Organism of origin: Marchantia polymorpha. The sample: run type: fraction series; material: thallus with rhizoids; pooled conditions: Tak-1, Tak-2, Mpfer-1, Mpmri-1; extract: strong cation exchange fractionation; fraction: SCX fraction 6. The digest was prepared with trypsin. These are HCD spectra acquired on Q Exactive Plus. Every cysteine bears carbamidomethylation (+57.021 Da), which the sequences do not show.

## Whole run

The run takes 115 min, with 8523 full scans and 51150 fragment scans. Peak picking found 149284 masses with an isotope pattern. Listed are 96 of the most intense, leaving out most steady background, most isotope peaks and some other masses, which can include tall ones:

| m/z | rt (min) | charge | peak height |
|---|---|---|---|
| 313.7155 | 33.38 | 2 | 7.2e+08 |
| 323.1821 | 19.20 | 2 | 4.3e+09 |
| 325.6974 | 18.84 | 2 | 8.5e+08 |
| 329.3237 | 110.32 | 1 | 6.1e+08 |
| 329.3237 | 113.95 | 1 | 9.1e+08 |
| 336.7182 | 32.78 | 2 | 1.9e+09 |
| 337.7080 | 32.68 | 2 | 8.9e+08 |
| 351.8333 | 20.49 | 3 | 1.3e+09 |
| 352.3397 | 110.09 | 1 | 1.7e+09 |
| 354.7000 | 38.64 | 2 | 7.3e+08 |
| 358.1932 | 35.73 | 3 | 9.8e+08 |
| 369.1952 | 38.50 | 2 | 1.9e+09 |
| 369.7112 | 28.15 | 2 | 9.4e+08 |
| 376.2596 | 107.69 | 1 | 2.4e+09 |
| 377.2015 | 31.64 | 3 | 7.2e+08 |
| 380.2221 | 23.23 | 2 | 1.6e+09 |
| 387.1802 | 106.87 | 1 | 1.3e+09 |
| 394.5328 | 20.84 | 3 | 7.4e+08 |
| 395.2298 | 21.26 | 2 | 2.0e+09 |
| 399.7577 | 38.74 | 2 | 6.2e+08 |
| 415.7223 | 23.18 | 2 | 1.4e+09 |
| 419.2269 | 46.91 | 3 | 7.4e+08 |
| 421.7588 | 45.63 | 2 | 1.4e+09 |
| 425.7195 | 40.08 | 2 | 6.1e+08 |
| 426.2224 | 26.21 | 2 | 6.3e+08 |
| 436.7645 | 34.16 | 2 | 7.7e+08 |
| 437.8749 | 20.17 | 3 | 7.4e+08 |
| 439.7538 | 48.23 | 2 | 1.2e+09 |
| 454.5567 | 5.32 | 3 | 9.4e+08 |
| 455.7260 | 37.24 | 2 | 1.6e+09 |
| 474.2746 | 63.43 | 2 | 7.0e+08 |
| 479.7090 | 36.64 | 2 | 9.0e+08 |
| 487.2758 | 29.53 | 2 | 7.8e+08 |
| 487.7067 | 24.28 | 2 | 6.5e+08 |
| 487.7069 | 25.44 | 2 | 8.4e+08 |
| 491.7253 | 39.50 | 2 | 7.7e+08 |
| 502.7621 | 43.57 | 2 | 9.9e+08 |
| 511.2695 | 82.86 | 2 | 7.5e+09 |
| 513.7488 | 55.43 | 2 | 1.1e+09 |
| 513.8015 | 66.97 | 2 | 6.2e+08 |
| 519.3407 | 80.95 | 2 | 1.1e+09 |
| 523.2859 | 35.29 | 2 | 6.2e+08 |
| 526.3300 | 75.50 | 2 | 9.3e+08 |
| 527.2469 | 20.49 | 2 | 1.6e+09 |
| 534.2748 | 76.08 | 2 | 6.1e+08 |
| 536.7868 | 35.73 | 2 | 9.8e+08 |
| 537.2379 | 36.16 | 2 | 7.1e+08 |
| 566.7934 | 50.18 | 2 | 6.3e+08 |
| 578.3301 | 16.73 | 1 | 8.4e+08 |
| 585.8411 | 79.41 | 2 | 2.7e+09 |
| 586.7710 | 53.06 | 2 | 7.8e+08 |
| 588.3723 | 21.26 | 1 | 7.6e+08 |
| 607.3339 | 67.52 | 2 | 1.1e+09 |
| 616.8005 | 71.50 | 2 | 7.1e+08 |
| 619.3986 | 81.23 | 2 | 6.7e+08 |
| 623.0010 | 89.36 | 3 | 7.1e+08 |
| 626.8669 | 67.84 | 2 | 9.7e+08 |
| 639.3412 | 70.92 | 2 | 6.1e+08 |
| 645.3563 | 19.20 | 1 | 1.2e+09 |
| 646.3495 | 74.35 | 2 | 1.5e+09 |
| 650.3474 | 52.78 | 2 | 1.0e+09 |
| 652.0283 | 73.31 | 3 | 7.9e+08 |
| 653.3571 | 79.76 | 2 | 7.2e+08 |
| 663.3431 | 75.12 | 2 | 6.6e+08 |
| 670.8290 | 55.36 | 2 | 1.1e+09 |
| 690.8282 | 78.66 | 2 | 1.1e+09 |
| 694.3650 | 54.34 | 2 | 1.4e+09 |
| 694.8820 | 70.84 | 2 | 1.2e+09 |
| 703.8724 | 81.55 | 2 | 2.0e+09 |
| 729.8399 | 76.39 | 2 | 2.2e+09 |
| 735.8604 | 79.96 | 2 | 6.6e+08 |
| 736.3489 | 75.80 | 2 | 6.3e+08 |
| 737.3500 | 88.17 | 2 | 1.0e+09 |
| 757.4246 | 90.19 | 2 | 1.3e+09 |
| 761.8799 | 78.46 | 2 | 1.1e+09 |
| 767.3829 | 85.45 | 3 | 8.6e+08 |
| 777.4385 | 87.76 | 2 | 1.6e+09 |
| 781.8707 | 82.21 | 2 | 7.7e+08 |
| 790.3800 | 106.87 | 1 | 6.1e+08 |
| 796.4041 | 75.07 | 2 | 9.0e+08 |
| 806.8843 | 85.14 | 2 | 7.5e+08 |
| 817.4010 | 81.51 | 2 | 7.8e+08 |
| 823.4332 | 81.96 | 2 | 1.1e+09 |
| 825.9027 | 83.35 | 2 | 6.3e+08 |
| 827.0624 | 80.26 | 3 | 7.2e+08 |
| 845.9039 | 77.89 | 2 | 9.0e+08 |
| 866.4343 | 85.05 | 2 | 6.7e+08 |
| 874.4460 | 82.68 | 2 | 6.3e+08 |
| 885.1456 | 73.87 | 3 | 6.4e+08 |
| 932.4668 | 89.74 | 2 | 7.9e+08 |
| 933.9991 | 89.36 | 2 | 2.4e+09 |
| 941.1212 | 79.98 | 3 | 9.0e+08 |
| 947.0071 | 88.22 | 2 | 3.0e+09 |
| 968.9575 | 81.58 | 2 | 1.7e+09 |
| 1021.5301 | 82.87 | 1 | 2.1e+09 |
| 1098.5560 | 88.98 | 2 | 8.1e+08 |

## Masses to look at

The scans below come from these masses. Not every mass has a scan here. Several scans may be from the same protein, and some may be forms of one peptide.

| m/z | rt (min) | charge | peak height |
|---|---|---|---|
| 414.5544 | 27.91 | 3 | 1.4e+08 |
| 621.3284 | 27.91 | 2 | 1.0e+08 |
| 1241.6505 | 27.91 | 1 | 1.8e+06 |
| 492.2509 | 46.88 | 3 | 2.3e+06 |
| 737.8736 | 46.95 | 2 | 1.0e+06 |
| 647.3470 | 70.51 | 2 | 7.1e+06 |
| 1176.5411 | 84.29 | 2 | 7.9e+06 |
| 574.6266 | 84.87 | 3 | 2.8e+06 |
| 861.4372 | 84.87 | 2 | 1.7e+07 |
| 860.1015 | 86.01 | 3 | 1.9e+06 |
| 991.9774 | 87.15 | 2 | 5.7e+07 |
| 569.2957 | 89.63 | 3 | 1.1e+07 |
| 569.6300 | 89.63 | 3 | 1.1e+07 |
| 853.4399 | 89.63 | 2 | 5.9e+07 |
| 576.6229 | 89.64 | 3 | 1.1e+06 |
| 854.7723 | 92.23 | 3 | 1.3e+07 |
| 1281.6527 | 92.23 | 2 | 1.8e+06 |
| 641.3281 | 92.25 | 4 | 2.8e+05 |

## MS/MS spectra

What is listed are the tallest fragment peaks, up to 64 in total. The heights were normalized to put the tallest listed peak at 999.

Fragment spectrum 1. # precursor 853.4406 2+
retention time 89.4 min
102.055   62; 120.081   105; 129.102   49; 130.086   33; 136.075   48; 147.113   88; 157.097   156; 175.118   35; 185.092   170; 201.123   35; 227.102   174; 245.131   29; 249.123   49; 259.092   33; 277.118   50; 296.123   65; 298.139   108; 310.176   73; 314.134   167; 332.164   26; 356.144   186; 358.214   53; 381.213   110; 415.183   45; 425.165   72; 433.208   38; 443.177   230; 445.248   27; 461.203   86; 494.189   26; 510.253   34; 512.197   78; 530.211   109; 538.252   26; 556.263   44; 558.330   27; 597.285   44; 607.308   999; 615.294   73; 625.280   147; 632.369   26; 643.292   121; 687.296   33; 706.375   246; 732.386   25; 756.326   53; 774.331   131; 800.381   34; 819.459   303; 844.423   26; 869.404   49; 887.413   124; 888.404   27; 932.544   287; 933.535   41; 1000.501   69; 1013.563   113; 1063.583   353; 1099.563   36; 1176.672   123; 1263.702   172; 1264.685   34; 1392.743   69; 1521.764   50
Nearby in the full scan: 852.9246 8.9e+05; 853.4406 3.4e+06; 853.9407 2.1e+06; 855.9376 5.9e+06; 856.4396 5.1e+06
Proposed sequence: SPEESLMILVPEAYK
Probability: 99%
Matched peaks:
102.055 immonium E
129.102 y1-H2O
130.086 y1-NH3
136.075 immonium Y
147.113 y1
157.097 a2
185.092 b2
201.123 int. SL
227.102 int. PE
245.131 int. LM
259.092 int. EE
296.123 b3-H2O
298.139 int. PEA
310.176 y2
314.134 b3
332.164 int. SLM
356.144 int. PEE
358.214 int. LMI
381.213 y3
415.183 a4
425.165 b4-H2O
443.177 b4
445.248 int. SLMI
461.203 int. ESLM
510.253 y4
512.197 b5-H2O
530.211 b5
556.263 int. PEESL
607.308 y5
615.294 a6
625.280 b6-H2O
643.292 b6
687.296 int. PEESLM
706.375 y6
756.326 b7-H2O
774.331 b7
819.459 y7
869.404 b8-H2O
887.413 b8
932.544 y8
1000.501 b9
1063.583 y9
1099.563 b10
1176.672 y10
1263.702 y11
1392.743 y12

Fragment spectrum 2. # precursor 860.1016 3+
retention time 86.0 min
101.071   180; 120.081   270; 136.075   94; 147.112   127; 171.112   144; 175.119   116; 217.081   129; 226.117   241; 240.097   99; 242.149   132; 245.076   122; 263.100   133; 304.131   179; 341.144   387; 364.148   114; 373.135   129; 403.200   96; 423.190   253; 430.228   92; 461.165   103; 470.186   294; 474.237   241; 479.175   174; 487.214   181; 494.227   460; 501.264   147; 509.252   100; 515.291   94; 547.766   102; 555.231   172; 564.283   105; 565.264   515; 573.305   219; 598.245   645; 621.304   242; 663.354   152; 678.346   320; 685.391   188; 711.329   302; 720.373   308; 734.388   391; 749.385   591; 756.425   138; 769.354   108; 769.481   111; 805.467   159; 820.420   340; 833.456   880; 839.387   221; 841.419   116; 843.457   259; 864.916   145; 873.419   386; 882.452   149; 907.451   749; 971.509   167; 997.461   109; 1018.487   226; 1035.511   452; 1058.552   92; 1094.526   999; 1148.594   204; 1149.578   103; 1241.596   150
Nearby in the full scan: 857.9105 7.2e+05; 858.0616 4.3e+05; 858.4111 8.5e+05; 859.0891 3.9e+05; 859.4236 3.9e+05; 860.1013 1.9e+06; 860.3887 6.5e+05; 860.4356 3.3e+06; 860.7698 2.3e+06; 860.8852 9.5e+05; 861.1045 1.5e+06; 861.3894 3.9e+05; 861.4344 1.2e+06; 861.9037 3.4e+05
Proposed sequence: VAVGM(+15.99)VFLPQDEQLQSAALAAM(+15.99)EK
Probability: 99%
Matched peaks:
101.071 immonium Q
120.081 immonium F
147.112 y1
171.112 b2
217.081 int. DE-CO
226.117 int. PQ
242.149 int. QL
245.076 int. DE
304.131 int. VGM(+15.99)
341.144 int. PQD
373.135 int. QDE
403.200 int. VGM(+15.99)V
423.190 y3
430.228 y4-CH4SO
470.186 int. PQDE
474.237 b5
494.227 y4
501.264 y5-CH4SO
509.252 y10-H2O^2
565.264 y5
573.305 b6
598.245 int. PQDEQ
678.346 y6
685.391 y7-CH4SO
711.329 int. PQDEQL
720.373 b7
749.385 y7
756.425 y8-CH4SO
820.420 y8
833.456 b8
841.419 y16-CH4SO^2
843.457 y9-CH4SO
873.419 y16^2
907.451 y9
971.509 y10-CH4SO
1018.487 y10-NH3
1035.511 y10
1148.594 y11

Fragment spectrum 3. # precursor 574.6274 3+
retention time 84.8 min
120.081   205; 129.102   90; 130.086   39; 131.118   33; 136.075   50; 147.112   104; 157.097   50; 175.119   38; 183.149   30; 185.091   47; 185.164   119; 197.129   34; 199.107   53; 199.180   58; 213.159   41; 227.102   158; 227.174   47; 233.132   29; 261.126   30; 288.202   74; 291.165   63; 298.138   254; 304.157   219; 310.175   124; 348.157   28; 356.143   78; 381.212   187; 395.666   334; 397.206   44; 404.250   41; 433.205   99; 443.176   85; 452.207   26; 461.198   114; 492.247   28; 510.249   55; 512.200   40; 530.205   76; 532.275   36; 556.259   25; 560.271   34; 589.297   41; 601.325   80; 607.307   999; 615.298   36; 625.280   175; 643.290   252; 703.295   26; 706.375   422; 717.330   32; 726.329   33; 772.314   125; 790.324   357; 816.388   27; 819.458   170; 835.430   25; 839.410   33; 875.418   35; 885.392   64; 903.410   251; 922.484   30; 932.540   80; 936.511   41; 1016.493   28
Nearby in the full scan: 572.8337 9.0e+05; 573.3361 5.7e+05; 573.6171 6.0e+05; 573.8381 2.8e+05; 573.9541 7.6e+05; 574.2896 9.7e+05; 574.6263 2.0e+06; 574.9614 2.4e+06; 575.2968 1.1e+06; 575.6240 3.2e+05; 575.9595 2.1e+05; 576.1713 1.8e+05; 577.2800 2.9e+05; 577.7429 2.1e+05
Against scan 1, this peptide measures about 15.99 Da heavier. The peaks in common include that scan's y1, y2, y3, y4, y5, y6, y7 and y8. Shifted by that mass: that scan's b7 to 790.324, b8 to 903.410, b9 to 1016.493.
Proposed sequence: SPEESLM(+15.99)ILVPEAYK
Probability: 99%
Matched peaks:
129.102 y1-H2O
130.086 y1-NH3
136.075 immonium Y
147.112 y1
157.097 a2
185.091 b2
185.164 int. LV-CO
197.129 int. VP
199.107 int. PE-CO
199.180 int. IL-CO
213.159 int. LV
227.102 int. PE
227.174 int. IL
233.132 int. LM(+15.99)-CO
261.126 int. LM(+15.99)
298.138 int. PEA
304.157 y5^2
310.175 y2
348.157 int. SLM(+15.99)
356.143 int. PEE
381.212 y3
397.206 int. VPEA
443.176 b4
461.198 int. PEAY
492.247 y4-H2O
510.249 y4
512.200 b5-H2O
530.205 b5
556.259 int. PEESL
589.297 y5-H2O
607.307 y5
615.298 a6
625.280 b6-H2O
643.290 b6
703.295 int. PEESLM(+15.99)
706.375 y6
726.329 b7-CH4SO
772.314 b7-H2O
790.324 b7
819.458 y7
839.410 b8-CH4SO
875.418 a8
885.392 b8-H2O
903.410 b8
932.540 y8
1016.493 b9

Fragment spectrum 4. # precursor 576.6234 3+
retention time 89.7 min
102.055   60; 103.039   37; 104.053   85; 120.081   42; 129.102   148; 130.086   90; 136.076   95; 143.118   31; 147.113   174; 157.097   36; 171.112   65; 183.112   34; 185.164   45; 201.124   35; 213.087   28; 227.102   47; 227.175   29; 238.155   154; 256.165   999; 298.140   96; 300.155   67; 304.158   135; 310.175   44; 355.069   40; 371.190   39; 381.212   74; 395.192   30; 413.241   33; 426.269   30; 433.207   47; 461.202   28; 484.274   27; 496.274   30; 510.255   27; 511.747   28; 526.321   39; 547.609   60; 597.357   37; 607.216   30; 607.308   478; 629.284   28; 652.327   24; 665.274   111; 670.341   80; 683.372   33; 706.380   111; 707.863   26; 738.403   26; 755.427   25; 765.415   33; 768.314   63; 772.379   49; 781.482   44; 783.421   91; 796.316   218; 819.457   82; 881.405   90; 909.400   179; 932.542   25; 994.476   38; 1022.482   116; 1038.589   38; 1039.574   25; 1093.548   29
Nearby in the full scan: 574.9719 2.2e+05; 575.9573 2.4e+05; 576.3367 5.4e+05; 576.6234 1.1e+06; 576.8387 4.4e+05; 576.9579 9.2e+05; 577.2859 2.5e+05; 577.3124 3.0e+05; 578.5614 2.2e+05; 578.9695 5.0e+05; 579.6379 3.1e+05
Compared with scan 1, the neutral mass is about 21.98 Da heavier. Recurring here: that scan's y1, y2, y3, y4, y5, y6, y7 and y8. Shifted by that mass: that scan's b6 to 665.274, b7 to 796.316, b8 to 909.400, b9 to 1022.482.
Proposed sequence: SPEESLMILVPEAYK and a sodium ion in place of a proton (+21.982 Da), position not fixed by the fragments
Probability: 90%
Matched peaks:
102.055 immonium E
104.053 immonium M
129.102 y1-H2O
130.086 y1-NH3
136.076 immonium Y
147.113 y1
157.097 a2
183.112 int. SL-H2O
201.124 int. SL
227.102 int. PE
227.175 int. IL
298.140 int. PEA
304.158 y5^2
310.175 y2
381.212 y3
461.202 int. PEAY
510.255 y4
547.609 y14^3
607.308 y5
665.274 b6
706.380 y6
707.863 y12^2
768.314 a7
772.379 y13^2
796.316 b7
819.457 y7
881.405 a8
909.400 b8
932.542 y8
1022.482 b9

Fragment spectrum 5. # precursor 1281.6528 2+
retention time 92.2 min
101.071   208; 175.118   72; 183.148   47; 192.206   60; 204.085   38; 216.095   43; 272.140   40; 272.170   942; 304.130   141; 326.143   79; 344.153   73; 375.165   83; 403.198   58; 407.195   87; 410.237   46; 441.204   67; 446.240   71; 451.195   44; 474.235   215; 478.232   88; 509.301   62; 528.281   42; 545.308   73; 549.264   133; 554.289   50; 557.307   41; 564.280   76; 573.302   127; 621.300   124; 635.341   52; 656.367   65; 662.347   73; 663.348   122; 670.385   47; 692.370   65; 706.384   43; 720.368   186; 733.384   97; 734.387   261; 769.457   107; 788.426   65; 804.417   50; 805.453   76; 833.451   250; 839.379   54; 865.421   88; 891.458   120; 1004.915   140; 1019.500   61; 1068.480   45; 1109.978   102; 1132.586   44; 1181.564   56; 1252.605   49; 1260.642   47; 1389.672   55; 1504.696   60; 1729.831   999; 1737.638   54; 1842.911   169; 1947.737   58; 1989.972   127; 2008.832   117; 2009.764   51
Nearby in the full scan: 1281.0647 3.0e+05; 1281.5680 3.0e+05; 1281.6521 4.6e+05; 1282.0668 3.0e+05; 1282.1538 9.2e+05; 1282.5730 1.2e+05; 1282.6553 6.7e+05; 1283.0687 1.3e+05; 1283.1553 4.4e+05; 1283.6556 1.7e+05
Compared with scan 2, the neutral mass is about 15.99 Da lighter. Recurring here: that scan's b5, b6, b7 and b8. Moved by the same mass: that scan's y3 to 407.195, y4 to 478.232, y5 to 549.264, y6 to 662.347, y7 to 733.384.
Proposed sequence: VAVGM(+15.99)VFLPQDEQLQSAALAAMEK
Probability: 99%
Matched peaks:
101.071 immonium Q
216.095 int. QS
304.130 int. VGM(+15.99)
375.165 int. AVGM(+15.99)
403.198 int. VGM(+15.99)V
407.195 y3
410.237 b5-CH4SO
446.240 a5
451.195 int. GM(+15.99)VF
474.235 b5
478.232 y4
509.301 b6-CH4SO
545.308 a6
549.264 y5
573.302 b6
656.367 b7-CH4SO
662.347 y6
692.370 a7
720.368 b7
733.384 y7
769.457 b8-CH4SO
804.417 y8
805.453 a8
833.451 b8
865.421 y16^2
891.458 y9
1019.500 y10
1132.586 y11
1260.642 y12
1389.672 y13
1504.696 y14
1729.831 y16
1842.911 y17
1989.972 y18

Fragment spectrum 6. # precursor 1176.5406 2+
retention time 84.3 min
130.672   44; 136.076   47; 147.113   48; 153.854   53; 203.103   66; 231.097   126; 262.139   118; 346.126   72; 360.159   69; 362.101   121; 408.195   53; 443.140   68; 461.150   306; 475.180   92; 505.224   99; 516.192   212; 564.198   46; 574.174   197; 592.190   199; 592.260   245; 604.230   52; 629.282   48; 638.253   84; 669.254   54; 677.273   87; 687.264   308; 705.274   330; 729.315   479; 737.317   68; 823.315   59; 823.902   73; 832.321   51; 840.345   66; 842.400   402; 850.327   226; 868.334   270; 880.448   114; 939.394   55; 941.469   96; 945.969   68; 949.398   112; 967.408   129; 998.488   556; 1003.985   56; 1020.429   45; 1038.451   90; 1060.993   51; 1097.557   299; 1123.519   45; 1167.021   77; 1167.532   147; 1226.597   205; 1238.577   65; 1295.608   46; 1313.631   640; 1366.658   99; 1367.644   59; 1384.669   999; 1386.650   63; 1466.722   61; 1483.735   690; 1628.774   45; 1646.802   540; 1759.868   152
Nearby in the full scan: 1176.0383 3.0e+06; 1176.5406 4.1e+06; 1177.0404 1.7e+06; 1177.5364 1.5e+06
Proposed sequence: TEDDMLYVASEVGVLHSNEDK with an M+1 precursor
Probability: 99%
Matched peaks:
136.076 immonium Y
147.113 y1
203.103 a2
231.097 b2
262.139 y2
346.126 b3
360.159 int. DML
362.101 int. DDM
408.195 int. MLY
443.140 b4-H2O
461.150 b4
505.224 y4
564.198 a5
574.174 b5-H2O
592.190 b5
592.260 y5
687.264 b6-H2O
705.274 b6
729.315 y6
823.902 y15^2
840.345 a7
842.400 y7
850.327 b7-H2O
868.334 b7
880.448 y16^2
941.469 y8
945.969 y17^2
949.398 b8-H2O
967.408 b8
998.488 y9
1020.429 b9-H2O
1038.451 b9
1060.993 y19^2
1097.557 y10
1167.021 parent-H2O^2
1167.532 parent-NH3^2
1226.597 y11
1295.608 y12-H2O
1313.631 y12
1366.658 y13-H2O
1367.644 y13-NH3
1384.669 y13
1466.722 y14-NH3
1483.735 y14
1628.774 y15-H2O
1646.802 y15
1759.868 y16

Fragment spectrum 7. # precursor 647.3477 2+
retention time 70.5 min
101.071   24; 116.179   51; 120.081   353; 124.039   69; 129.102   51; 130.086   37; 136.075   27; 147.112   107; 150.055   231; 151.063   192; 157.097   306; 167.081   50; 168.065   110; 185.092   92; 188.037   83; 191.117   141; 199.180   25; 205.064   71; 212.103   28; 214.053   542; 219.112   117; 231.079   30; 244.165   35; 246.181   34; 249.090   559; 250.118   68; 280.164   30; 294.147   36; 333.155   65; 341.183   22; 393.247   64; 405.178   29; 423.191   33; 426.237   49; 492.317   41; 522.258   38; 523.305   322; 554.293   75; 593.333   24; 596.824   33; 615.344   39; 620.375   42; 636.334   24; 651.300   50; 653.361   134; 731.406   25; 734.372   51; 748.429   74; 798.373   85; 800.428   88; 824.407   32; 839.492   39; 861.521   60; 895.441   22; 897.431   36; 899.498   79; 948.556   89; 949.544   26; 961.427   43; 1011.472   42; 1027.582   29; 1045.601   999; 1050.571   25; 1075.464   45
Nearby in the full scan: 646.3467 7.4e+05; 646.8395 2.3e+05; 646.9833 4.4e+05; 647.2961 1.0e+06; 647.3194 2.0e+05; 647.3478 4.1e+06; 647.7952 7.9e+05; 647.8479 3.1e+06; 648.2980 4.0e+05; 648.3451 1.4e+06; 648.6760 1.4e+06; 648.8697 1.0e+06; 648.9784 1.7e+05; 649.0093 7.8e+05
Proposed sequence: TM(+15.99)PSIQQVFVK
Probability: 99%
Matched peaks:
101.071 immonium Q
120.081 immonium F
129.102 y1-H2O
130.086 y1-NH3
147.112 y1
185.092 b2-CH4SO
231.079 b2-H2O
246.181 y2
249.090 b2
393.247 y3
426.237 int. PSIQ
492.317 y4
523.305 y9^2
554.293 int. PSIQQ
596.824 y10^2
615.344 parent-CH4SO^2
620.375 y5
653.361 int. PSIQQV
731.406 y6-NH3
748.429 y6
861.521 y7
948.556 y8
1027.582 y9-H2O
1045.601 y9

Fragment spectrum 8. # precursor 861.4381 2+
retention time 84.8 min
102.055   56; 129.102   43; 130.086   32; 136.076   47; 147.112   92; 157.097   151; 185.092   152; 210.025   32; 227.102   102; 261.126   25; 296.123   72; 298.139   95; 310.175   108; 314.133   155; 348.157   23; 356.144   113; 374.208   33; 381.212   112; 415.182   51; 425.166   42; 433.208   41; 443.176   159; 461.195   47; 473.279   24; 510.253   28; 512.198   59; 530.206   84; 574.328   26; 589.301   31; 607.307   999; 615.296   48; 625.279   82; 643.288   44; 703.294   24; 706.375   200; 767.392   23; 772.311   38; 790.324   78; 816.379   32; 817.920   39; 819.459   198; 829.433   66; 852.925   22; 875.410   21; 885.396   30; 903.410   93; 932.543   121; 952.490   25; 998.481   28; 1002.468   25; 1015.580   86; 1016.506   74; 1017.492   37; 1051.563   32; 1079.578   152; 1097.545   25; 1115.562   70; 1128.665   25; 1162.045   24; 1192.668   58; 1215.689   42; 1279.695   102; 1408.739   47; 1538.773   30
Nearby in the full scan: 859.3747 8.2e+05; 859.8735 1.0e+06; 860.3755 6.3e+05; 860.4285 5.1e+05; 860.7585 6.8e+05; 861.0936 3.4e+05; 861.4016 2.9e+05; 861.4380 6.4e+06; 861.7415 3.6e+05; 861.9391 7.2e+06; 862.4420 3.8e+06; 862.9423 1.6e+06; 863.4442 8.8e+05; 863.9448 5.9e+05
The same neutral mass as scan 3, at another charge and at about the same time. Recurring here: scan 3's y1, y2, y3, y4, y5, y6, y7 and y8.
Proposed sequence: SPEESLM(+15.99)ILVPEAYK
Probability: 99%
Matched peaks:
102.055 immonium E
129.102 y1-H2O
130.086 y1-NH3
136.076 immonium Y
147.112 y1
157.097 a2
185.092 b2
227.102 int. PE
261.126 int. LM(+15.99)
296.123 b3-H2O
298.139 int. PEA
310.175 y2
314.133 b3
348.157 int. SLM(+15.99)
356.144 int. PEE
374.208 int. LM(+15.99)I
381.212 y3
415.182 a4
425.166 b4-H2O
443.176 b4
473.279 int. M(+15.99)ILV
510.253 y4
512.198 b5-H2O
530.206 b5
589.301 y5-H2O
607.307 y5
615.296 a6
625.279 b6-H2O
643.288 b6
703.294 int. PEESLM(+15.99)
706.375 y6
772.311 b7-H2O
790.324 b7
817.920 y14^2
819.459 y7
829.433 parent-CH4SO^2
852.925 parent-NH3^2
875.410 a8
885.396 b8-H2O
903.410 b8
932.543 y8
952.490 b9-CH4SO
998.481 b9-H2O
1015.580 y9-CH4SO
1051.563 b10-CH4SO
1079.578 y9
1097.545 b10-H2O
1115.562 b10
1128.665 y10-CH4SO
1192.668 y10
1215.689 y11-CH4SO
1279.695 y11
1408.739 y12

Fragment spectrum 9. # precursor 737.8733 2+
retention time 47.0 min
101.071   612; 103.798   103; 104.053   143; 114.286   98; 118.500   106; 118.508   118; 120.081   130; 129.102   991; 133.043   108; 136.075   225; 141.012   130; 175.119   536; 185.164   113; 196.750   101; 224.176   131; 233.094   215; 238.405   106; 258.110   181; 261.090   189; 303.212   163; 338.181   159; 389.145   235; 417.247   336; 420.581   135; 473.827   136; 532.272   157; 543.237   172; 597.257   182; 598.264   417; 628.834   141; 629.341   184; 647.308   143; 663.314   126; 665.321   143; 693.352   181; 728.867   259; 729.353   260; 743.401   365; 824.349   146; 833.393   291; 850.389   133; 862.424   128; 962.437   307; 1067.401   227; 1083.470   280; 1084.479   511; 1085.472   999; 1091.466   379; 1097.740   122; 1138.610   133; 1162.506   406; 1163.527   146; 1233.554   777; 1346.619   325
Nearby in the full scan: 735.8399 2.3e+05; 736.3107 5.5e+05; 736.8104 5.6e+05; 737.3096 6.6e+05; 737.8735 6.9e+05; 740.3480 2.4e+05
Proposed sequence: KLAAEESVDDIER
Probability: 99%
Matched peaks:
175.119 y1
224.176 b2-H2O
417.247 y3
532.272 y4
647.308 y5
665.321 y12-NH3^2
728.867 parent-H2O^2
729.353 parent-NH3^2
833.393 y7
962.437 y8
1091.466 y9
1162.506 y10
1233.554 y11
1346.619 y12

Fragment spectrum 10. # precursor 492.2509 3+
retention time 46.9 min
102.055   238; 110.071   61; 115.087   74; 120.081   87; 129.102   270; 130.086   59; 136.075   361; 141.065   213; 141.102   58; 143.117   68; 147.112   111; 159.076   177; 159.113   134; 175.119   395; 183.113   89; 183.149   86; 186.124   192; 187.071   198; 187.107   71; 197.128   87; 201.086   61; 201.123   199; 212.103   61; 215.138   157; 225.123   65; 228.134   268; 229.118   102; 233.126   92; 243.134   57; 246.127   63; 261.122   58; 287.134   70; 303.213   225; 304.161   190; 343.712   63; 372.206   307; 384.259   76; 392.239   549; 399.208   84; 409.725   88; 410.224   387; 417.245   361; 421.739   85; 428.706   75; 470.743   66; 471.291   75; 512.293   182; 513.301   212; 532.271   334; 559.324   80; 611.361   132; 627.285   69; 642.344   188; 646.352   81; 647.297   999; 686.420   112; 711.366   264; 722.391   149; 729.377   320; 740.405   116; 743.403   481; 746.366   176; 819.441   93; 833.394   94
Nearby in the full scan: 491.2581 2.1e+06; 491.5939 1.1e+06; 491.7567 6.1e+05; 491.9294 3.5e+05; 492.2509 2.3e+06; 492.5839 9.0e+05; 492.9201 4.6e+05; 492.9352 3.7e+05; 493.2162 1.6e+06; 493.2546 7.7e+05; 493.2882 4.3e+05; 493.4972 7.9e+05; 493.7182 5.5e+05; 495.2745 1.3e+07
The same neutral mass as scan 9, in a different charge state and at about the same time. Shared peaks include scan 9's y1, y3, y4, y5 and y7.
Proposed sequence: KLAAEESVDDIER
Probability: 99%
Matched peaks:
102.055 immonium E
175.119 y1
287.134 y2-NH3
304.161 y2
384.259 b4
417.245 y3
513.301 b5
532.271 y4
642.344 b6
647.297 y5
711.366 b7-H2O
729.377 b7
746.366 y6
833.394 y7

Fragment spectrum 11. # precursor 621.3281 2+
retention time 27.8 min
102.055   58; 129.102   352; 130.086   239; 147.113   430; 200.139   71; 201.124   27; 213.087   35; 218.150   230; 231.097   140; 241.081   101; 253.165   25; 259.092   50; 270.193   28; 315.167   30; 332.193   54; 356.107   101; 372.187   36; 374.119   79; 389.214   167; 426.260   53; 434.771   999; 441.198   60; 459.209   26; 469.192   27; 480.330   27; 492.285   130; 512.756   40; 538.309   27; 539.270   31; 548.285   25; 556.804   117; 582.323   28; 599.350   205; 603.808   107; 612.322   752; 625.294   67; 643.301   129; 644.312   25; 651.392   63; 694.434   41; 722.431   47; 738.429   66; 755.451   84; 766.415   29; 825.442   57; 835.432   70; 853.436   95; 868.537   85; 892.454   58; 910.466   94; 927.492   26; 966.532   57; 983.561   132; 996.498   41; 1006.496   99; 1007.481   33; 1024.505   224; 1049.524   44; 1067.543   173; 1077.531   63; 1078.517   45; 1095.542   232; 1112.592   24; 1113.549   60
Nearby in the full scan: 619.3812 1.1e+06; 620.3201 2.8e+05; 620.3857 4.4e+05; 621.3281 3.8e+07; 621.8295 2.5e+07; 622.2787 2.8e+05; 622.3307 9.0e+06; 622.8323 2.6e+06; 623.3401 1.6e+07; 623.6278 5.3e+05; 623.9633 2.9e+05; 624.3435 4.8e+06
Proposed sequence: EEDIRPIGNAK
Probability: 99%
Matched peaks:
102.055 a1
129.102 y1-H2O
130.086 y1-NH3
147.113 y1
200.139 y2-H2O
201.124 y2-NH3
218.150 y2
231.097 a2
241.081 b2-H2O
259.092 b2
270.193 int. IR
315.167 y3-NH3
332.193 y3
356.107 b3-H2O
372.187 y4-NH3
374.119 b3
389.214 y4
426.260 y8-NH3^2
434.771 y8^2
469.192 b4-H2O
480.330 int. IRPI
492.285 y9^2
512.756 b9^2
539.270 b10-H2O^2
556.804 y10^2
582.323 y6-NH3
599.350 y6
612.322 parent-H2O^2
625.294 b5-H2O
643.301 b5
738.429 y7-NH3
755.451 y7
825.442 a7
835.432 b7-H2O
853.436 b7
868.537 y8
892.454 b8-H2O
910.466 b8
966.532 y9-NH3
983.561 y9
1006.496 b9-H2O
1007.481 b9-NH3
1024.505 b9
1067.543 a10
1077.531 b10-H2O
1078.517 b10-NH3
1095.542 b10

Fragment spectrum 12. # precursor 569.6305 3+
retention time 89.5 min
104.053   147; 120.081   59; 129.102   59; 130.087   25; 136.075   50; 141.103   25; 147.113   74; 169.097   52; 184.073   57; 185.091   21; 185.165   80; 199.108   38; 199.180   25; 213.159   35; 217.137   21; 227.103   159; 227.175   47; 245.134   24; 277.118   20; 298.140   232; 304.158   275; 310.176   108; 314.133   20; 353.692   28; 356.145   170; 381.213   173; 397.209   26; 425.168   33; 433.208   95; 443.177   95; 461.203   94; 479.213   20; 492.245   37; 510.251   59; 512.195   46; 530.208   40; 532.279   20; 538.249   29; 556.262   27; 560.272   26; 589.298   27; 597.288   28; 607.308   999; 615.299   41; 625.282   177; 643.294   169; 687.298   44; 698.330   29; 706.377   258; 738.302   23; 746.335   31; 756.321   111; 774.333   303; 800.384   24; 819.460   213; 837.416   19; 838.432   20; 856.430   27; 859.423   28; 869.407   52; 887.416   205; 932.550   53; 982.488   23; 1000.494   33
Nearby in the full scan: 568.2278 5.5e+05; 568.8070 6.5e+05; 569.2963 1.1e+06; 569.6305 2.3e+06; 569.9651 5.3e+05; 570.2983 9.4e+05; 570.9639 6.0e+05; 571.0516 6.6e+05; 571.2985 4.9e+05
Proposed sequence: SPEESLMILVPEAYK with an M+1 precursor
Probability: 99%
Matched peaks:
104.053 immonium M
129.102 y1-H2O
130.087 y1-NH3
136.075 immonium Y
147.113 y1
185.091 b2
185.165 int. LV-CO
199.108 int. PE-CO
199.180 int. IL-CO
213.159 int. LV
227.103 int. PE
227.175 int. IL
298.140 int. PEA
304.158 y5^2
310.176 y2
314.133 b3
353.692 y6^2
356.145 int. PEE
381.213 y3
397.209 int. VPEA
425.168 b4-H2O
443.177 b4
461.203 int. ESLM
492.245 y4-H2O
510.251 y4
512.195 b5-H2O
530.208 b5
556.262 int. PEESL
589.298 y5-H2O
607.308 y5
615.299 a6
625.282 b6-H2O
643.294 b6
687.298 int. PEESLM
706.377 y6
746.335 a7
756.321 b7-H2O
774.333 b7
819.460 y7
859.423 a8
869.407 b8-H2O
887.416 b8
932.550 y8
982.488 b9-H2O
1000.494 b9

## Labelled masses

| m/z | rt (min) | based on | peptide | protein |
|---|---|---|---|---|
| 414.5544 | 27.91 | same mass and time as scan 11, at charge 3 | EEDIRPIGNAK | glutamate synthase (ferredoxin) (A0A176VWF3) |
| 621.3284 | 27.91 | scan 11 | EEDIRPIGNAK | glutamate synthase (ferredoxin) (A0A176VWF3) |
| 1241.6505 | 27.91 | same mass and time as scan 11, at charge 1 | EEDIRPIGNAK | glutamate synthase (ferredoxin) (A0A176VWF3) |
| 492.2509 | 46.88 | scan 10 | KLAAEESVDDIER | glutamate synthase (ferredoxin) (A0A176VWF3) |
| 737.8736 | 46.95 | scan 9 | KLAAEESVDDIER | glutamate synthase (ferredoxin) (A0A176VWF3) |
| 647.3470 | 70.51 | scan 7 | TM(+15.99)PSIQQVFVK | glutamate synthase (ferredoxin) (A0A176VWF3) |
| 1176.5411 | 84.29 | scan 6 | TEDDMLYVASEVGVLHSNEDK with an M+1 precursor | glutamate synthase (ferredoxin) (A0A176VWF3) |
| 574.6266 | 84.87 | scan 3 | SPEESLM(+15.99)ILVPEAYK | glutamate synthase (ferredoxin) (A0A176VWF3) |
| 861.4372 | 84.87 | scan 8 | SPEESLM(+15.99)ILVPEAYK | glutamate synthase (ferredoxin) (A0A176VWF3) |
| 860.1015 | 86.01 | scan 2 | VAVGM(+15.99)VFLPQDEQLQSAALAAM(+15.99)EK | glutamate synthase (ferredoxin) (A0A176VWF3) |
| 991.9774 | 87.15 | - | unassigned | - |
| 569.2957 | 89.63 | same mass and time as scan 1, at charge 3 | SPEESLMILVPEAYK | glutamate synthase (ferredoxin) (A0A176VWF3) |
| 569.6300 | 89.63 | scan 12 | SPEESLMILVPEAYK with an M+1 precursor | glutamate synthase (ferredoxin) (A0A176VWF3) |
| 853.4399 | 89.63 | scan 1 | SPEESLMILVPEAYK | glutamate synthase (ferredoxin) (A0A176VWF3) |
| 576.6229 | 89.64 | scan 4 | SPEESLMILVPEAYK, carrying a sodium ion in place of a proton (+21.982 Da) at an undetermined site | glutamate synthase (ferredoxin) (A0A176VWF3) |
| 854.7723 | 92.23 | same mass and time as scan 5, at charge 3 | VAVGM(+15.99)VFLPQDEQLQSAALAAMEK | glutamate synthase (ferredoxin) (A0A176VWF3) |
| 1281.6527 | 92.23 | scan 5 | VAVGM(+15.99)VFLPQDEQLQSAALAAMEK | glutamate synthase (ferredoxin) (A0A176VWF3) |
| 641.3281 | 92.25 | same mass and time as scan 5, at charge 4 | VAVGM(+15.99)VFLPQDEQLQSAALAAMEK | glutamate synthase (ferredoxin) (A0A176VWF3) |

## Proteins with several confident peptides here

- Scans 1, 2, 3, 4, 5, 6, 7, 8, 9, 10, 11 and 12: 6 peptides of glutamate synthase (ferredoxin) (AXG93_3217s1470, A0A176VWF3). These scans cover residues 198-221, 250-272, 387-397, 417-431 and 488-508 of its 1641 residues.